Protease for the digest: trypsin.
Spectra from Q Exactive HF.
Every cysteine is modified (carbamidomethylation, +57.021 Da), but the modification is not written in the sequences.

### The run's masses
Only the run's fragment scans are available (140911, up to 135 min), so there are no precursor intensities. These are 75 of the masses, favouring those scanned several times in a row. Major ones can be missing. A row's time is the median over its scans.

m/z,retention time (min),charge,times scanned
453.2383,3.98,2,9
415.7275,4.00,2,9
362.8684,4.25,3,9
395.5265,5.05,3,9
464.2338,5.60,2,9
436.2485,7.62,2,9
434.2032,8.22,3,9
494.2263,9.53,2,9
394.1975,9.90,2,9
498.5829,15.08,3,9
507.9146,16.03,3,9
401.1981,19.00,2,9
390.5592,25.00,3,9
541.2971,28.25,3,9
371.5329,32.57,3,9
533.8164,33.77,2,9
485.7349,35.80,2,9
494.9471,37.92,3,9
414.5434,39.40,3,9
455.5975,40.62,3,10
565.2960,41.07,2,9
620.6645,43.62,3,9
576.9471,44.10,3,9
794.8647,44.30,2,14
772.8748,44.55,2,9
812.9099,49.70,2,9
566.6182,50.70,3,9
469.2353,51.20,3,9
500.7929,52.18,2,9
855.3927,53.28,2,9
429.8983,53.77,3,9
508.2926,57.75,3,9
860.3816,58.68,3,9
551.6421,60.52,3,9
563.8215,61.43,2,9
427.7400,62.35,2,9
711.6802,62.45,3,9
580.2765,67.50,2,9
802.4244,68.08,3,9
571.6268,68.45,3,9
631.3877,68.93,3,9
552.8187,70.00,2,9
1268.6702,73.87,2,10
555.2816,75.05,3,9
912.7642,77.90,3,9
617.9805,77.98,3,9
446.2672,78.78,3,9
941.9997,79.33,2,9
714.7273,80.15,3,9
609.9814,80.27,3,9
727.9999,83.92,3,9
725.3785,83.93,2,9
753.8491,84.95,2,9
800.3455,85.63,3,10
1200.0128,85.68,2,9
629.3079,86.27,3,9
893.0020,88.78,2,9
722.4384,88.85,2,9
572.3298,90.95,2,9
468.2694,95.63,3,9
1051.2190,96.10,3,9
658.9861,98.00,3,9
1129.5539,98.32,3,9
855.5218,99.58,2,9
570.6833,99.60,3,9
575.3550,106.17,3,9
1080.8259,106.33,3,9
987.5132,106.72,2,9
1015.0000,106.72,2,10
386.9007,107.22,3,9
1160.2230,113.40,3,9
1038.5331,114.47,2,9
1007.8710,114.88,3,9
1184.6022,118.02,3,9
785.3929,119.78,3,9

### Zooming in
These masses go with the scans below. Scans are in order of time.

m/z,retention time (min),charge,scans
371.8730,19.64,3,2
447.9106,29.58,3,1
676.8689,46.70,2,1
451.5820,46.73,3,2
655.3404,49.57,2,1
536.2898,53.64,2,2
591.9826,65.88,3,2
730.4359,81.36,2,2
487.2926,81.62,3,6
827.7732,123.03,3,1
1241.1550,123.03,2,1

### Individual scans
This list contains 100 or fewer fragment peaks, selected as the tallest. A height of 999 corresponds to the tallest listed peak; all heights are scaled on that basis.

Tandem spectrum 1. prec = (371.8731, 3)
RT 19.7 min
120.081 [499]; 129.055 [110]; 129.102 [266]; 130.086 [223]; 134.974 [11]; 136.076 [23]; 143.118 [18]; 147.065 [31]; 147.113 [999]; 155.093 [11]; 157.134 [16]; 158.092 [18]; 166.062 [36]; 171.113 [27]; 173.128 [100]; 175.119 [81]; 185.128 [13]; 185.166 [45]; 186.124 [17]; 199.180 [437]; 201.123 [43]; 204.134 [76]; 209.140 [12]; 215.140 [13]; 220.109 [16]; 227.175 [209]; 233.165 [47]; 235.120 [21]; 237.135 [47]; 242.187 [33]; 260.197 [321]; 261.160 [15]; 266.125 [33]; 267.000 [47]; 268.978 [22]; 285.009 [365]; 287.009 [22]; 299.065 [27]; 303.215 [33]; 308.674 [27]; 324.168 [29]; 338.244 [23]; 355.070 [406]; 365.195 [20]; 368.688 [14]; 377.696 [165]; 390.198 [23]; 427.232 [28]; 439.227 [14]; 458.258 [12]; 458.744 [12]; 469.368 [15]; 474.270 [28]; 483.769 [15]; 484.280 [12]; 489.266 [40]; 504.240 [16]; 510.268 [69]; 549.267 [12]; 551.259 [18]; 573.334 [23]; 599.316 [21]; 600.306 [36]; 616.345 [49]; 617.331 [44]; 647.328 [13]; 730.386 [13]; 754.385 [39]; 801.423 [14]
Peak assignments:
- 147.113: y1
- 204.134: y2
- 390.198: y4
- 489.266: y5
- 617.331: y6
- 754.385: y7
- 377.696: y7^2
- 427.232: y8^2
- 483.769: y9^2
- 261.160: b2
- 129.102: y1-H2O
- 130.086: y1-NH3
- 186.124: y2-H2O
- 599.316: y6-H2O
- 368.688: y7-H2O^2
- 233.165: a2
- 209.140: int. VH-CO
- 237.135: int. VH
- 266.125: int. HQ
- 365.195: int. VHQ
- 120.081: Imm-F
Assignment: FIVHQVGEGK
Estimated confidence: 99%

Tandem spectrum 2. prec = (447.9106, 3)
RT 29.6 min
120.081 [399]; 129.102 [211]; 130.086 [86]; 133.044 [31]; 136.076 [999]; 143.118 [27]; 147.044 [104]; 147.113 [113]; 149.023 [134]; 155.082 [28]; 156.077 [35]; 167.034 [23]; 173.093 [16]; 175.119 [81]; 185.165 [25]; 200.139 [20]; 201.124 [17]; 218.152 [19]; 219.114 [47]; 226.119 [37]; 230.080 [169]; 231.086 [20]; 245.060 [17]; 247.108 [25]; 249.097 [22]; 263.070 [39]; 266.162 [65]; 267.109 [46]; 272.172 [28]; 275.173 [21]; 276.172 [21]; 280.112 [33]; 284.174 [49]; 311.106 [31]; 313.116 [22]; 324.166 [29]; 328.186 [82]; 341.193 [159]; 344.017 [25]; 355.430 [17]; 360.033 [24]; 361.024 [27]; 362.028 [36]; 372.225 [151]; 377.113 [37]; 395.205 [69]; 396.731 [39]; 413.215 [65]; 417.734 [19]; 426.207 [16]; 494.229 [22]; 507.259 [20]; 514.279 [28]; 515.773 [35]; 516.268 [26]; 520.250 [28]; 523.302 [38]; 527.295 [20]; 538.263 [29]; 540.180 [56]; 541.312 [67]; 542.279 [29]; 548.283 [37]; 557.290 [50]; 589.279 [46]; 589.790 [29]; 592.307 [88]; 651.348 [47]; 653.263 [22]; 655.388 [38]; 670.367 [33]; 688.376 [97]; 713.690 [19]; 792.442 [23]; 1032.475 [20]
Peak assignments:
- 147.113: y1
- 218.152: y2
- 275.173: y3
- 372.225: y4
- 592.307: y6
- 219.114: b4^2
- 538.263: b5
- 651.348: b6
- 129.102: y1-H2O
- 130.086: y1-NH3
- 200.139: y2-H2O
- 201.124: y2-NH3
- 520.250: b5-H2O
- 226.119: int. PGA
- 136.076: Imm-Y
Assignment: LEHGTIVGYPGAK
Estimated confidence: 95%
Apparently also in the isolation window: YM[+15.9949]DNIFKEHK [z=3] - y2 284.174, b2 311.106, y3 413.215, b4 540.180, y4 541.312, b5 653.263, y5 688.376

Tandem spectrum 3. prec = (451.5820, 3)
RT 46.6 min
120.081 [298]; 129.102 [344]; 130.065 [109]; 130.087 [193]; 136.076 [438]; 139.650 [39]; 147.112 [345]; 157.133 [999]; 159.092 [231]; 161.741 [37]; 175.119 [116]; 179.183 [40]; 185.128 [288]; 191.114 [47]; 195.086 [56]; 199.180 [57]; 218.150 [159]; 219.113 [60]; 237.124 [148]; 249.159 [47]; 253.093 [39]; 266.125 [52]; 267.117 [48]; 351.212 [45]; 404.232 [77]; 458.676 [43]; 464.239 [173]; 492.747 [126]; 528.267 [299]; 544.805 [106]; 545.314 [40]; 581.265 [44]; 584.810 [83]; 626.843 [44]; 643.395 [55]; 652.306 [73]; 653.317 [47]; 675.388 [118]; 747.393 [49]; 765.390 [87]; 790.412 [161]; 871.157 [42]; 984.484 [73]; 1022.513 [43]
Peak assignments:
- 147.112: y1
- 218.150: y2
- 404.232: y3
- 675.388: y6
- 790.412: y7
- 464.239: y8^2
- 984.484: y9
- 492.747: y9^2
- 528.267: y10^2
- 584.810: y11^2
- 185.128: b2
- 129.102: y1-H2O
- 130.087: y1-NH3
- 545.314: b6-H2O
- 157.133: a2
- 195.086: int. GH
- 253.093: int. HD
- 266.125: int. AGH
- 159.092: Imm-W
Assignment: AIIAGHDGTLWAK
Estimated confidence: 99%

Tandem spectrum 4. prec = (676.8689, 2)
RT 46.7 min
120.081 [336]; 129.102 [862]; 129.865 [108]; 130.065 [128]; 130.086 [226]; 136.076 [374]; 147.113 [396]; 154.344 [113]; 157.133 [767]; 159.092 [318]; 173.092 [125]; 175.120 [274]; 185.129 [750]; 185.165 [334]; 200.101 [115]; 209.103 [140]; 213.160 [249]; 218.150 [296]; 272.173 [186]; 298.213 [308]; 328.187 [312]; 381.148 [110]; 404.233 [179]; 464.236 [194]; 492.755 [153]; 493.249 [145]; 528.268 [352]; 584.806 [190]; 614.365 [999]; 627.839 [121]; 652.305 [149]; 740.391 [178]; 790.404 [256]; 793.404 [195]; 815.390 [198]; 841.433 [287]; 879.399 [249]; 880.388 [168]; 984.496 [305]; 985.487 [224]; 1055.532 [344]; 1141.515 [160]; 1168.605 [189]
Same neutral mass as scan 3, at another charge and at about the same time. Shared peaks include scan 3's y2, y3, y7, y8^2, y9, y9^2, y10^2 and y11^2.
Peak assignments:
- 147.113: y1
- 218.150: y2
- 404.233: y3
- 790.404: y7
- 464.236: y8^2
- 984.496: y9
- 492.755: y9^2
- 1055.532: y10
- 528.268: y10^2
- 1168.605: y11
- 584.806: y11^2
- 185.129: b2
- 298.213: b3
- 129.102: y1-H2O
- 130.086: y1-NH3
- 157.133: a2
- 159.092: Imm-W
Assignment: AIIAGHDGTLWAK
Estimated confidence: 99%

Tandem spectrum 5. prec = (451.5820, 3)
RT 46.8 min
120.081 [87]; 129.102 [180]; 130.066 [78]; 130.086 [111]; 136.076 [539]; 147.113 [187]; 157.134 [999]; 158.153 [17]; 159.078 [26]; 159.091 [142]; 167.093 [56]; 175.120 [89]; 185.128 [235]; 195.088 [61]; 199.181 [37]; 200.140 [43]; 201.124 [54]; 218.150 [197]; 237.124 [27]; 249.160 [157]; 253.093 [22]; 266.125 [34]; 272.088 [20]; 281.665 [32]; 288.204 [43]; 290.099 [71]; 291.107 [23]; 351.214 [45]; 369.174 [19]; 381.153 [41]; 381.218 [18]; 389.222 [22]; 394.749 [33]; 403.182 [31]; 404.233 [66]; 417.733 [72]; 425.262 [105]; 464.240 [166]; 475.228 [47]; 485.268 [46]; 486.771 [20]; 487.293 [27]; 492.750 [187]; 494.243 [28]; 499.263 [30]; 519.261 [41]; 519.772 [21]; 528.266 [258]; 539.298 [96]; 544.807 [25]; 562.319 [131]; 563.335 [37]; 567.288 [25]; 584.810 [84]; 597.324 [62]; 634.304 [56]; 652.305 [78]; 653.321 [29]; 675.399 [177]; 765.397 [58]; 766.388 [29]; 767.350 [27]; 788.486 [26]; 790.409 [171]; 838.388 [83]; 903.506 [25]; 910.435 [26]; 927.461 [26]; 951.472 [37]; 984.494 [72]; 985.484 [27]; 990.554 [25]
Same precursor as scan 3 and at about the same time. The peaks in common include scan 3's y2, y3, y7, y8^2, y9, y9^2, y10^2 and y11^2.
Peak assignments:
- 147.113: y1
- 218.150: y2
- 404.233: y3
- 790.409: y7
- 927.461: y8
- 464.240: y8^2
- 984.494: y9
- 492.750: y9^2
- 528.266: y10^2
- 584.810: y11^2
- 185.128: b2
- 563.335: b6
- 129.102: y1-H2O
- 130.086: y1-NH3
- 200.140: y2-H2O
- 201.124: y2-NH3
- 910.435: y8-NH3
- 519.261: y10-H2O^2
- 157.134: a2
- 159.078: int. GT
- 167.093: int. GH-CO
- 195.088: int. GH
- 253.093: int. HD
- 266.125: int. AGH
- 381.153: int. AGHD
- 159.091: Imm-W
Assignment: AIIAGHDGTLWAK
Estimated confidence: 99%

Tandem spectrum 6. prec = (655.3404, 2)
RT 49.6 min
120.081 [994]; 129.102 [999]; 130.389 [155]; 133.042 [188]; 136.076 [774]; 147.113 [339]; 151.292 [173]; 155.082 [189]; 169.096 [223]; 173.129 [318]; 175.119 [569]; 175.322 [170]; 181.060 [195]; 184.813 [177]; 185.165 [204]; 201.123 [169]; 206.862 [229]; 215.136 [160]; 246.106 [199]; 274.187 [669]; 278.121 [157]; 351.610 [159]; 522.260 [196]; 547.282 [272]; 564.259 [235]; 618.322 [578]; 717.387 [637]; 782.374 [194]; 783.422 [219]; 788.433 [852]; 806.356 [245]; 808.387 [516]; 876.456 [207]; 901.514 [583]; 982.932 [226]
Peak assignments:
- 175.119: y1
- 274.187: y2
- 547.282: y5
- 618.322: y6
- 717.387: y7
- 788.433: y8
- 901.514: y9
- 246.106: b3
- 522.260: b5
- 136.076: Imm-Y
Assignment: SGTYLAVAGTDVR
Estimated confidence: 99%

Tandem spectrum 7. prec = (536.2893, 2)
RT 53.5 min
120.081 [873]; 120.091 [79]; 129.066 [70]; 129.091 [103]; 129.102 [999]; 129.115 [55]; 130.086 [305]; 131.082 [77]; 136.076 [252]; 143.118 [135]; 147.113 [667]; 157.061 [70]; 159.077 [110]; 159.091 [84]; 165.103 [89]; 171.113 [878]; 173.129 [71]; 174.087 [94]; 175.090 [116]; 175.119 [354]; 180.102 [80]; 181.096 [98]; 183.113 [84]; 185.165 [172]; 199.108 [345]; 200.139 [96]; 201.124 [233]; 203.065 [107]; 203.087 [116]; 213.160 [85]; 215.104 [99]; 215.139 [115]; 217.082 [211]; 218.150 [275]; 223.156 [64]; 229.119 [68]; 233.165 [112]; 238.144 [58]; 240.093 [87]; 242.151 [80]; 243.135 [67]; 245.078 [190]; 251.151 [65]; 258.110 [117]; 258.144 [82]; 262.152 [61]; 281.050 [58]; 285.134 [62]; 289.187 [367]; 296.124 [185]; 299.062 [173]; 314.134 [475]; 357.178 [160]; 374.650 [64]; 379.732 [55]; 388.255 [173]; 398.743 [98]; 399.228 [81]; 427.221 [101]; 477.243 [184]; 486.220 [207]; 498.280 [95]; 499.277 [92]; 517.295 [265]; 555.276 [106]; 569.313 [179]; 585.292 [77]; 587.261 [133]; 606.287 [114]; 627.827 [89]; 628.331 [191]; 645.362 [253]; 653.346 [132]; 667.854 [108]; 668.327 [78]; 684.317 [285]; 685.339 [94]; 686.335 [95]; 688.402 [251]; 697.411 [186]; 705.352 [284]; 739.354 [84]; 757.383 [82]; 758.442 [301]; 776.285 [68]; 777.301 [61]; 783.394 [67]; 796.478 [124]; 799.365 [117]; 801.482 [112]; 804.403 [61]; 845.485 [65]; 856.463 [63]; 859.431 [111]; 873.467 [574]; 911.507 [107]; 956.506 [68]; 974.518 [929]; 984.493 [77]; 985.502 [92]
Peak assignments:
- 147.113: y1
- 218.150: y2
- 289.187: y3
- 388.255: y4
- 517.295: y5
- 645.362: y6
- 758.442: y7
- 873.467: y8
- 974.518: y9
- 199.108: b2
- 314.134: b3
- 427.221: b4
- 555.276: b5
- 684.317: b6
- 783.394: b7
- 129.102: y1-H2O
- 130.086: y1-NH3
- 200.139: y2-H2O
- 201.124: y2-NH3
- 628.331: y6-NH3
- 956.506: y9-H2O
- 181.096: b2-H2O
- 296.124: b3-H2O
- 171.113: a2
- 217.082: int. TD
- 229.119: int. DL
- 242.151: int. LQ
- 258.110: int. QE
- 357.178: int. DLQ
- 486.220: int. DLQE
Assignment: PTDLQEVAAK
Estimated confidence: 99%

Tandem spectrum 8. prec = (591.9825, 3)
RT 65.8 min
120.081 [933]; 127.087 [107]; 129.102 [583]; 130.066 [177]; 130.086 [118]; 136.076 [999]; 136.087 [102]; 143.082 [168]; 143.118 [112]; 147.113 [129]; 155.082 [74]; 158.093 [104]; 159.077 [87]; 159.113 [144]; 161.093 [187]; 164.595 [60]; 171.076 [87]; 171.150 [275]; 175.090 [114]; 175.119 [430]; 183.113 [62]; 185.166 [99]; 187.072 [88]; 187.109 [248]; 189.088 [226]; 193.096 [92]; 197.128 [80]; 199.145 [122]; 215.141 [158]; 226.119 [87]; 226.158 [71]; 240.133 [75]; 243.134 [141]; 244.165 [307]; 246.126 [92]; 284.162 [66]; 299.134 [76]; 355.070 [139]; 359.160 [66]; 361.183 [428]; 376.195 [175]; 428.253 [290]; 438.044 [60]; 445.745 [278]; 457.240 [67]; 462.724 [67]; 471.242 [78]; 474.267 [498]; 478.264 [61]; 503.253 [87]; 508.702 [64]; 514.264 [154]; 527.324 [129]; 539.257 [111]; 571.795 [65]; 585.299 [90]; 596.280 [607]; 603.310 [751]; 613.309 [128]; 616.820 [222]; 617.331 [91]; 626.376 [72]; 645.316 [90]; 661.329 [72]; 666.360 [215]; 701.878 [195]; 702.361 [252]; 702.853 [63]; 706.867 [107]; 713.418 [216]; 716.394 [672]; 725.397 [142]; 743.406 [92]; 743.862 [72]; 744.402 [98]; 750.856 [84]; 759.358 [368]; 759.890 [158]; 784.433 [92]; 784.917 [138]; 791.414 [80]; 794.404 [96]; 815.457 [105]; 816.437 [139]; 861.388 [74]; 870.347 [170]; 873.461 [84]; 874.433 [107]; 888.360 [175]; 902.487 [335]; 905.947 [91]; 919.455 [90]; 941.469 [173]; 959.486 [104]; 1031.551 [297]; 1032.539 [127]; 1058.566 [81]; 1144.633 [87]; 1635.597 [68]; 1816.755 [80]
Peak assignments:
- 175.119: y1
- 361.183: y3
- 474.267: y4
- 603.310: y5
- 716.394: y6
- 815.457: y7
- 902.487: y8
- 1031.551: y9
- 1144.633: y10
- 189.088: b2
- 743.406: b7
- 959.486: b9
- 1058.566: b10
- 158.093: y1-NH3
- 457.240: y4-NH3
- 585.299: y5-H2O
- 784.433: y14-H2O^2
- 784.917: y14-NH3^2
- 171.076: b2-H2O
- 299.134: b3-H2O
- 725.397: b7-H2O
- 941.469: b9-H2O
- 471.242: b9-H2O^2
- 791.414: b15-H2O^2
- 161.093: a2
Assignment: STQANKLESVLELGER
Estimated confidence: 99%

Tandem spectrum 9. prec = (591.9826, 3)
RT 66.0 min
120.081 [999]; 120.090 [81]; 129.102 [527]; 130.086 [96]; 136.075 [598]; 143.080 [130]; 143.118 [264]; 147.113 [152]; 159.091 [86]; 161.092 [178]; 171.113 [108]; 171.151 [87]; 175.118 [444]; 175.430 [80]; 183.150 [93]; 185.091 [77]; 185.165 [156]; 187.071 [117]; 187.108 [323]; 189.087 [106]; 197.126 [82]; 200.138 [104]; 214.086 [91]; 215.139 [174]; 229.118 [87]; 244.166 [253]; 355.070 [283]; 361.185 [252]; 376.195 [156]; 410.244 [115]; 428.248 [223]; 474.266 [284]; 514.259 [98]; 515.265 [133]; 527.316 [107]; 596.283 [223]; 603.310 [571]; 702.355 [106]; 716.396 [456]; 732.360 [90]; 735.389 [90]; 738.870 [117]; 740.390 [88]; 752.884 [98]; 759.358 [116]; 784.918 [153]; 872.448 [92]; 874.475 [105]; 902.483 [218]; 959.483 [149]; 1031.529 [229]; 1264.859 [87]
The same precursor as scan 8 and at about the same time. Recurring here: that scan's b9, y1, y3, y4, y5, y6, y8 and y9.
Peak assignments:
- 175.118: y1
- 361.185: y3
- 474.266: y4
- 603.310: y5
- 716.396: y6
- 902.483: y8
- 1031.529: y9
- 189.087: b2
- 872.448: b8
- 959.483: b9
- 784.918: y14-NH3^2
- 161.092: a2
Assignment: STQANKLESVLELGER
Estimated confidence: 99%

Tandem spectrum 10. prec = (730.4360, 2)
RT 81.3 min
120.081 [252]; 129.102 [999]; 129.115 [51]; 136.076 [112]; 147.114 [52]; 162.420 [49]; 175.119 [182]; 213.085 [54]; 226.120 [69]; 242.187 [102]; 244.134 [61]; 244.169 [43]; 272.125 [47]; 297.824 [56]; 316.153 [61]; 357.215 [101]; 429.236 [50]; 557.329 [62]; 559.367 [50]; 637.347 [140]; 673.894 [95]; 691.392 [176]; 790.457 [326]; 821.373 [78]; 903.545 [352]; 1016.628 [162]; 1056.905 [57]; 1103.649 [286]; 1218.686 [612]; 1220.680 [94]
Peak assignments:
- 175.119: y1
- 691.392: y5
- 790.457: y6
- 903.545: y7
- 1016.628: y8
- 1103.649: y9
- 1218.686: y10
- 673.894: y11^2
- 242.187: b2
- 357.215: b3
- 557.329: b5
- 316.153: int. DSL
- 429.236: int. DSLL
- 120.081: Imm-F
- 129.115: Imm-R
Assignment: LKDSLLVQQLFR
Estimated confidence: 99%

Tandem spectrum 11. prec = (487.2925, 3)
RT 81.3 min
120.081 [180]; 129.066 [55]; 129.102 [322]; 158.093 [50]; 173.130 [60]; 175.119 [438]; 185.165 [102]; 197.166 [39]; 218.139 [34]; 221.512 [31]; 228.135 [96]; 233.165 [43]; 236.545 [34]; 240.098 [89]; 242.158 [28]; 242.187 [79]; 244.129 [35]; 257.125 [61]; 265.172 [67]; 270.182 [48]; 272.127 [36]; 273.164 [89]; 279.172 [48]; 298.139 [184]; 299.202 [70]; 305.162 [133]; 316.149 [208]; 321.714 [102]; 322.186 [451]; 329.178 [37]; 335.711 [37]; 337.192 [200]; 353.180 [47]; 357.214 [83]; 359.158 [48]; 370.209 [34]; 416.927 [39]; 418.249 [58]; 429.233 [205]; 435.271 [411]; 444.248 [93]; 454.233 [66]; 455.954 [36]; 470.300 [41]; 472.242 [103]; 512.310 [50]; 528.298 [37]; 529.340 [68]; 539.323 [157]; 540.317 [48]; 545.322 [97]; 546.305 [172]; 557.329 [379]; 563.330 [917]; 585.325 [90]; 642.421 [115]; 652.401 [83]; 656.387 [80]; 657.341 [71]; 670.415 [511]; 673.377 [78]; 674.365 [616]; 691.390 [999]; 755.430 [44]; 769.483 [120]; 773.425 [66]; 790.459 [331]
Same neutral mass as scan 10, at another charge and at about the same time. Recurring here: that scan's b2, b3, b5, y1, y5 and y6.
Peak assignments:
- 175.119: y1
- 322.186: y2
- 435.271: y3
- 218.139: y3^2
- 563.330: y4
- 691.390: y5
- 790.459: y6
- 242.187: b2
- 357.214: b3
- 444.248: b4
- 557.329: b5
- 279.172: b5^2
- 670.415: b6
- 335.711: b6^2
- 769.483: b7
- 158.093: y1-NH3
- 305.162: y2-NH3
- 418.249: y3-NH3
- 545.322: y4-H2O
- 546.305: y4-NH3
- 674.365: y5-NH3
- 773.425: y6-NH3
- 539.323: b5-H2O
- 652.401: b6-H2O
- 642.421: a6
- 228.135: int. VQ
- 244.129: int. KD
- 257.125: int. QQ
- 298.139: int. DSL-H2O
- 316.149: int. DSL
- 370.209: int. QQL
- 429.233: int. DSLL
- 120.081: Imm-F
Assignment: LKDSLLVQQLFR
Estimated confidence: 98%

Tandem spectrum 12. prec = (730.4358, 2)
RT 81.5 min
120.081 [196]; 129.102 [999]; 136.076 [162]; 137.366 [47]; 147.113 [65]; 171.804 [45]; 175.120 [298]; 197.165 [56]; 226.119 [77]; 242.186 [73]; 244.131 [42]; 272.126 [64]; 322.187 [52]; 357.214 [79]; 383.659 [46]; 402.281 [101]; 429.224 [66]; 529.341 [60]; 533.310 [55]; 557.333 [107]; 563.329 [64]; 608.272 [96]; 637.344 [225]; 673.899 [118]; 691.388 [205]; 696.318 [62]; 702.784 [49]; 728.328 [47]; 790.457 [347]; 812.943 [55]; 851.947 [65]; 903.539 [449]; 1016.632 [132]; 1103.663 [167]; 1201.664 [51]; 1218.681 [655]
Same precursor as scan 10 and at about the same time. Shared peaks include scan 10's y1, y5, y6, y7, y8, y9, y10 and y11^2.
Peak assignments:
- 175.120: y1
- 322.187: y2
- 563.329: y4
- 691.388: y5
- 790.457: y6
- 903.539: y7
- 1016.632: y8
- 1103.663: y9
- 1218.681: y10
- 673.899: y11^2
- 242.186: b2
- 357.214: b3
- 557.333: b5
- 1201.664: y10-NH3
- 244.131: int. KD
- 120.081: Imm-F
Assignment: LKDSLLVQQLFR
Estimated confidence: 99%

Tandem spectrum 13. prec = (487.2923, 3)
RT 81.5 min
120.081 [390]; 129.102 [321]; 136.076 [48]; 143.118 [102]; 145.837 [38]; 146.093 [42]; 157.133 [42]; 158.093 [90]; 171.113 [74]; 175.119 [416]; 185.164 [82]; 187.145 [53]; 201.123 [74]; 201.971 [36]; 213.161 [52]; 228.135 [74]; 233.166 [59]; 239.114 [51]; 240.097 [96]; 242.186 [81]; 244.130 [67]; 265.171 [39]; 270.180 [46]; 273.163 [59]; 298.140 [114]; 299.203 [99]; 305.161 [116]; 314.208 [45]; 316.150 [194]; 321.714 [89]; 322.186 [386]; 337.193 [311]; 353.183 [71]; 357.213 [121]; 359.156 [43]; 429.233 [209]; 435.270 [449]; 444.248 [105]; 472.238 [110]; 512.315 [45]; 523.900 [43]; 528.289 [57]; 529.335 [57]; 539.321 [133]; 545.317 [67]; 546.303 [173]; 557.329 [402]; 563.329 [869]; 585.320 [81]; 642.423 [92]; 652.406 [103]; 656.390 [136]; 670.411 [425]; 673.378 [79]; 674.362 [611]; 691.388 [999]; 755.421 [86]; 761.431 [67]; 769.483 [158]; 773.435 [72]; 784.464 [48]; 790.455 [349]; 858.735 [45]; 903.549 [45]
Same precursor as scan 11 and at about the same time. The peaks in common include scan 11's b6, b7, y1, y2, y3, y4, y5 and y6.
Peak assignments:
- 175.119: y1
- 322.186: y2
- 435.270: y3
- 563.329: y4
- 691.388: y5
- 790.455: y6
- 903.549: y7
- 242.186: b2
- 357.213: b3
- 444.248: b4
- 557.329: b5
- 670.411: b6
- 769.483: b7
- 158.093: y1-NH3
- 305.161: y2-NH3
- 545.317: y4-H2O
- 546.303: y4-NH3
- 674.362: y5-NH3
- 773.435: y6-NH3
- 539.321: b5-H2O
- 652.406: b6-H2O
- 529.335: a5
- 642.423: a6
- 185.164: int. LV-CO
- 201.123: int. SL
- 213.161: int. LV
- 228.135: int. VQ
- 244.130: int. KD
- 298.140: int. DSL-H2O
- 314.208: int. SLL
- 316.150: int. DSL
- 429.233: int. DSLL
- 120.081: Imm-F
Assignment: LKDSLLVQQLFR
Estimated confidence: 98%

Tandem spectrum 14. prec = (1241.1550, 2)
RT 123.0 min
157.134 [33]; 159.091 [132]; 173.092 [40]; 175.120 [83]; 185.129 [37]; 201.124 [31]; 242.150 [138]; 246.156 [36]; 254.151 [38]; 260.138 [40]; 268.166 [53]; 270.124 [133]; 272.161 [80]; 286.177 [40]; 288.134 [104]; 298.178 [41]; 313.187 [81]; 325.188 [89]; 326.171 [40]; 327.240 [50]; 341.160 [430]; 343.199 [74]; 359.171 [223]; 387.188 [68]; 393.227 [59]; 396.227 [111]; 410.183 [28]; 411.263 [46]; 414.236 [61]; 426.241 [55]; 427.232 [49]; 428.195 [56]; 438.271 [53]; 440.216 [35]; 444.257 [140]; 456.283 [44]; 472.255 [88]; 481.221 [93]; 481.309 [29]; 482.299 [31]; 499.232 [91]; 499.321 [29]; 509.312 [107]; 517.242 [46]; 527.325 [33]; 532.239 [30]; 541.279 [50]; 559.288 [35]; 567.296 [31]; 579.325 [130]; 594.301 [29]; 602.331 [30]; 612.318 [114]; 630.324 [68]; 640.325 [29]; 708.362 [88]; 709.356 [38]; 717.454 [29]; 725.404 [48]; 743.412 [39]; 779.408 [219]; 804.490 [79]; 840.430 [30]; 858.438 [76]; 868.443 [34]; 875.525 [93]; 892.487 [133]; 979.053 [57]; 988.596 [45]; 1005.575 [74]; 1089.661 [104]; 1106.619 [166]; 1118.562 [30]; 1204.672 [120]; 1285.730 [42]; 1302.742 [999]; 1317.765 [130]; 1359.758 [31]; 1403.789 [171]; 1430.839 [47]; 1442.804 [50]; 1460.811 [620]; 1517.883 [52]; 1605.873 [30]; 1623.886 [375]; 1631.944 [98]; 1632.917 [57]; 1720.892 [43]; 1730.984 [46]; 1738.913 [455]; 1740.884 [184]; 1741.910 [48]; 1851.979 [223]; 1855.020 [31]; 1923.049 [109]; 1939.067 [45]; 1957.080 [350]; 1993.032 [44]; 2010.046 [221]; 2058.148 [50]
Peak assignments:
- 175.120: y1
- 246.156: y2
- 393.227: y3
- 579.325: y5
- 708.362: y6
- 779.408: y7
- 892.487: y8
- 1005.575: y9
- 1106.619: y10
- 1302.742: y12
- 1403.789: y13
- 1460.811: y14
- 1623.886: y15
- 1738.913: y16
- 1851.979: y17
- 2010.046: y19
- 288.134: b2
- 359.171: b3
- 472.255: b4
- 559.288: b5
- 630.324: b6
- 743.412: b7
- 858.438: b8
- 1285.730: y12-NH3
- 1442.804: y14-H2O
- 1605.873: y15-H2O
- 1720.892: y16-H2O
- 1993.032: y19-NH3
- 270.124: b2-H2O
- 341.160: b3-H2O
- 541.279: b5-H2O
- 612.318: b6-H2O
- 725.404: b7-H2O
- 840.430: b8-H2O
- 260.138: a2
- 602.331: a6
- 157.134: int. AI-CO
- 173.092: int. TA
- 185.129: int. AI
- 201.124: int. IS
- 254.151: int. AIS-H2O
- 268.166: int. TAI-H2O
- 272.161: int. AIS
- 286.177: int. TAI
- 298.178: int. TPV
- 343.199: int. AISA
- 387.188: int. SALD
- 411.263: int. PVTL
- 159.091: Imm-W
Assignment: WTAISALDYGTPVTLIAESVFAR
Estimated confidence: 99%

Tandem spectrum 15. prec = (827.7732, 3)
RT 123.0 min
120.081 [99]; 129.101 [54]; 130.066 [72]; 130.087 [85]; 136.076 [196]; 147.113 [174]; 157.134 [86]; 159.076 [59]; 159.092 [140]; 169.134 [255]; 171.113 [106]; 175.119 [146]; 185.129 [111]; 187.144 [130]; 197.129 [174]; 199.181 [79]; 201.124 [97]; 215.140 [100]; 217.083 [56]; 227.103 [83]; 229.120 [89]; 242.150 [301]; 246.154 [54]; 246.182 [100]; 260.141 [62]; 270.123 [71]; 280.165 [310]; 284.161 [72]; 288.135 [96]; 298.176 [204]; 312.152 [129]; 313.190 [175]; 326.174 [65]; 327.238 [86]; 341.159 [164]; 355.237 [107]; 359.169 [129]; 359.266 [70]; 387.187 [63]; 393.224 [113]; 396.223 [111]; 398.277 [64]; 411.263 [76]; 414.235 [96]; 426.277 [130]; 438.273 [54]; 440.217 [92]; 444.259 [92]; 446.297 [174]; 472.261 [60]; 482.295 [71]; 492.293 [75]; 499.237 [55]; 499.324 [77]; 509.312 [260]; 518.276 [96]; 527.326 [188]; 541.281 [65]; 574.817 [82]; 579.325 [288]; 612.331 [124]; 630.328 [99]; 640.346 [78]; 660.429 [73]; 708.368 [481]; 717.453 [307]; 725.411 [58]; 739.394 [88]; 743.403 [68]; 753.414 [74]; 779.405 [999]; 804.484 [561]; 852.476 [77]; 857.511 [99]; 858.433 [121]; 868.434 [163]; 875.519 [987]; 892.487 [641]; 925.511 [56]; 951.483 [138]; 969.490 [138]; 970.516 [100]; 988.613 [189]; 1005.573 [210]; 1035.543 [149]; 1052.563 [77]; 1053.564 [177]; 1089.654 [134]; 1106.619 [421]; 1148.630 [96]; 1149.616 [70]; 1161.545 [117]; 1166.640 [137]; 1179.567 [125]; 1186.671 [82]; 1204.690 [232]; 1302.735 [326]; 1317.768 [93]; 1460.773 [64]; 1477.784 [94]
Same neutral mass as scan 14, at another charge and at about the same time. Recurring here: that scan's y3, y5, y6, y7, y8, y9, y10 and y12.
Peak assignments:
- 175.119: y1
- 246.154: y2
- 393.224: y3
- 492.293: y4
- 579.325: y5
- 708.368: y6
- 779.405: y7
- 892.487: y8
- 1005.573: y9
- 1106.619: y10
- 1302.735: y12
- 288.135: b2
- 359.169: b3
- 472.261: b4
- 630.328: b6
- 743.403: b7
- 858.433: b8
- 1179.567: b11
- 1053.564: y20-NH3^2
- 270.123: b2-H2O
- 341.159: b3-H2O
- 541.281: b5-H2O
- 1161.545: b11-H2O
- 260.141: a2
- 444.259: a4
- 280.165: int. TPV-H2O
- 298.176: int. TPV
- 387.187: int. SALD
- 411.263: int. PVTL
- 120.081: Imm-F
- 136.076: Imm-Y
- 159.092: Imm-W
Assignment: WTAISALDYGTPVTLIAESVFAR
Estimated confidence: 99%

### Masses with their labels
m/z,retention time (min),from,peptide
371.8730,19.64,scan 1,FIVHQVGEGK
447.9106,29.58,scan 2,LEHGTIVGYPGAK
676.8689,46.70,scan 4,AIIAGHDGTLWAK
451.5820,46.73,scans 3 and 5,AIIAGHDGTLWAK
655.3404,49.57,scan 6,SGTYLAVAGTDVR
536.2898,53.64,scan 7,PTDLQEVAAK
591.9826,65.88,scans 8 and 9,STQANKLESVLELGER
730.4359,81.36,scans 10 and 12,LKDSLLVQQLFR
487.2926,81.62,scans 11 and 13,LKDSLLVQQLFR
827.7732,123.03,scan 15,WTAISALDYGTPVTLIAESVFAR
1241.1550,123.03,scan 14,WTAISALDYGTPVTLIAESVFAR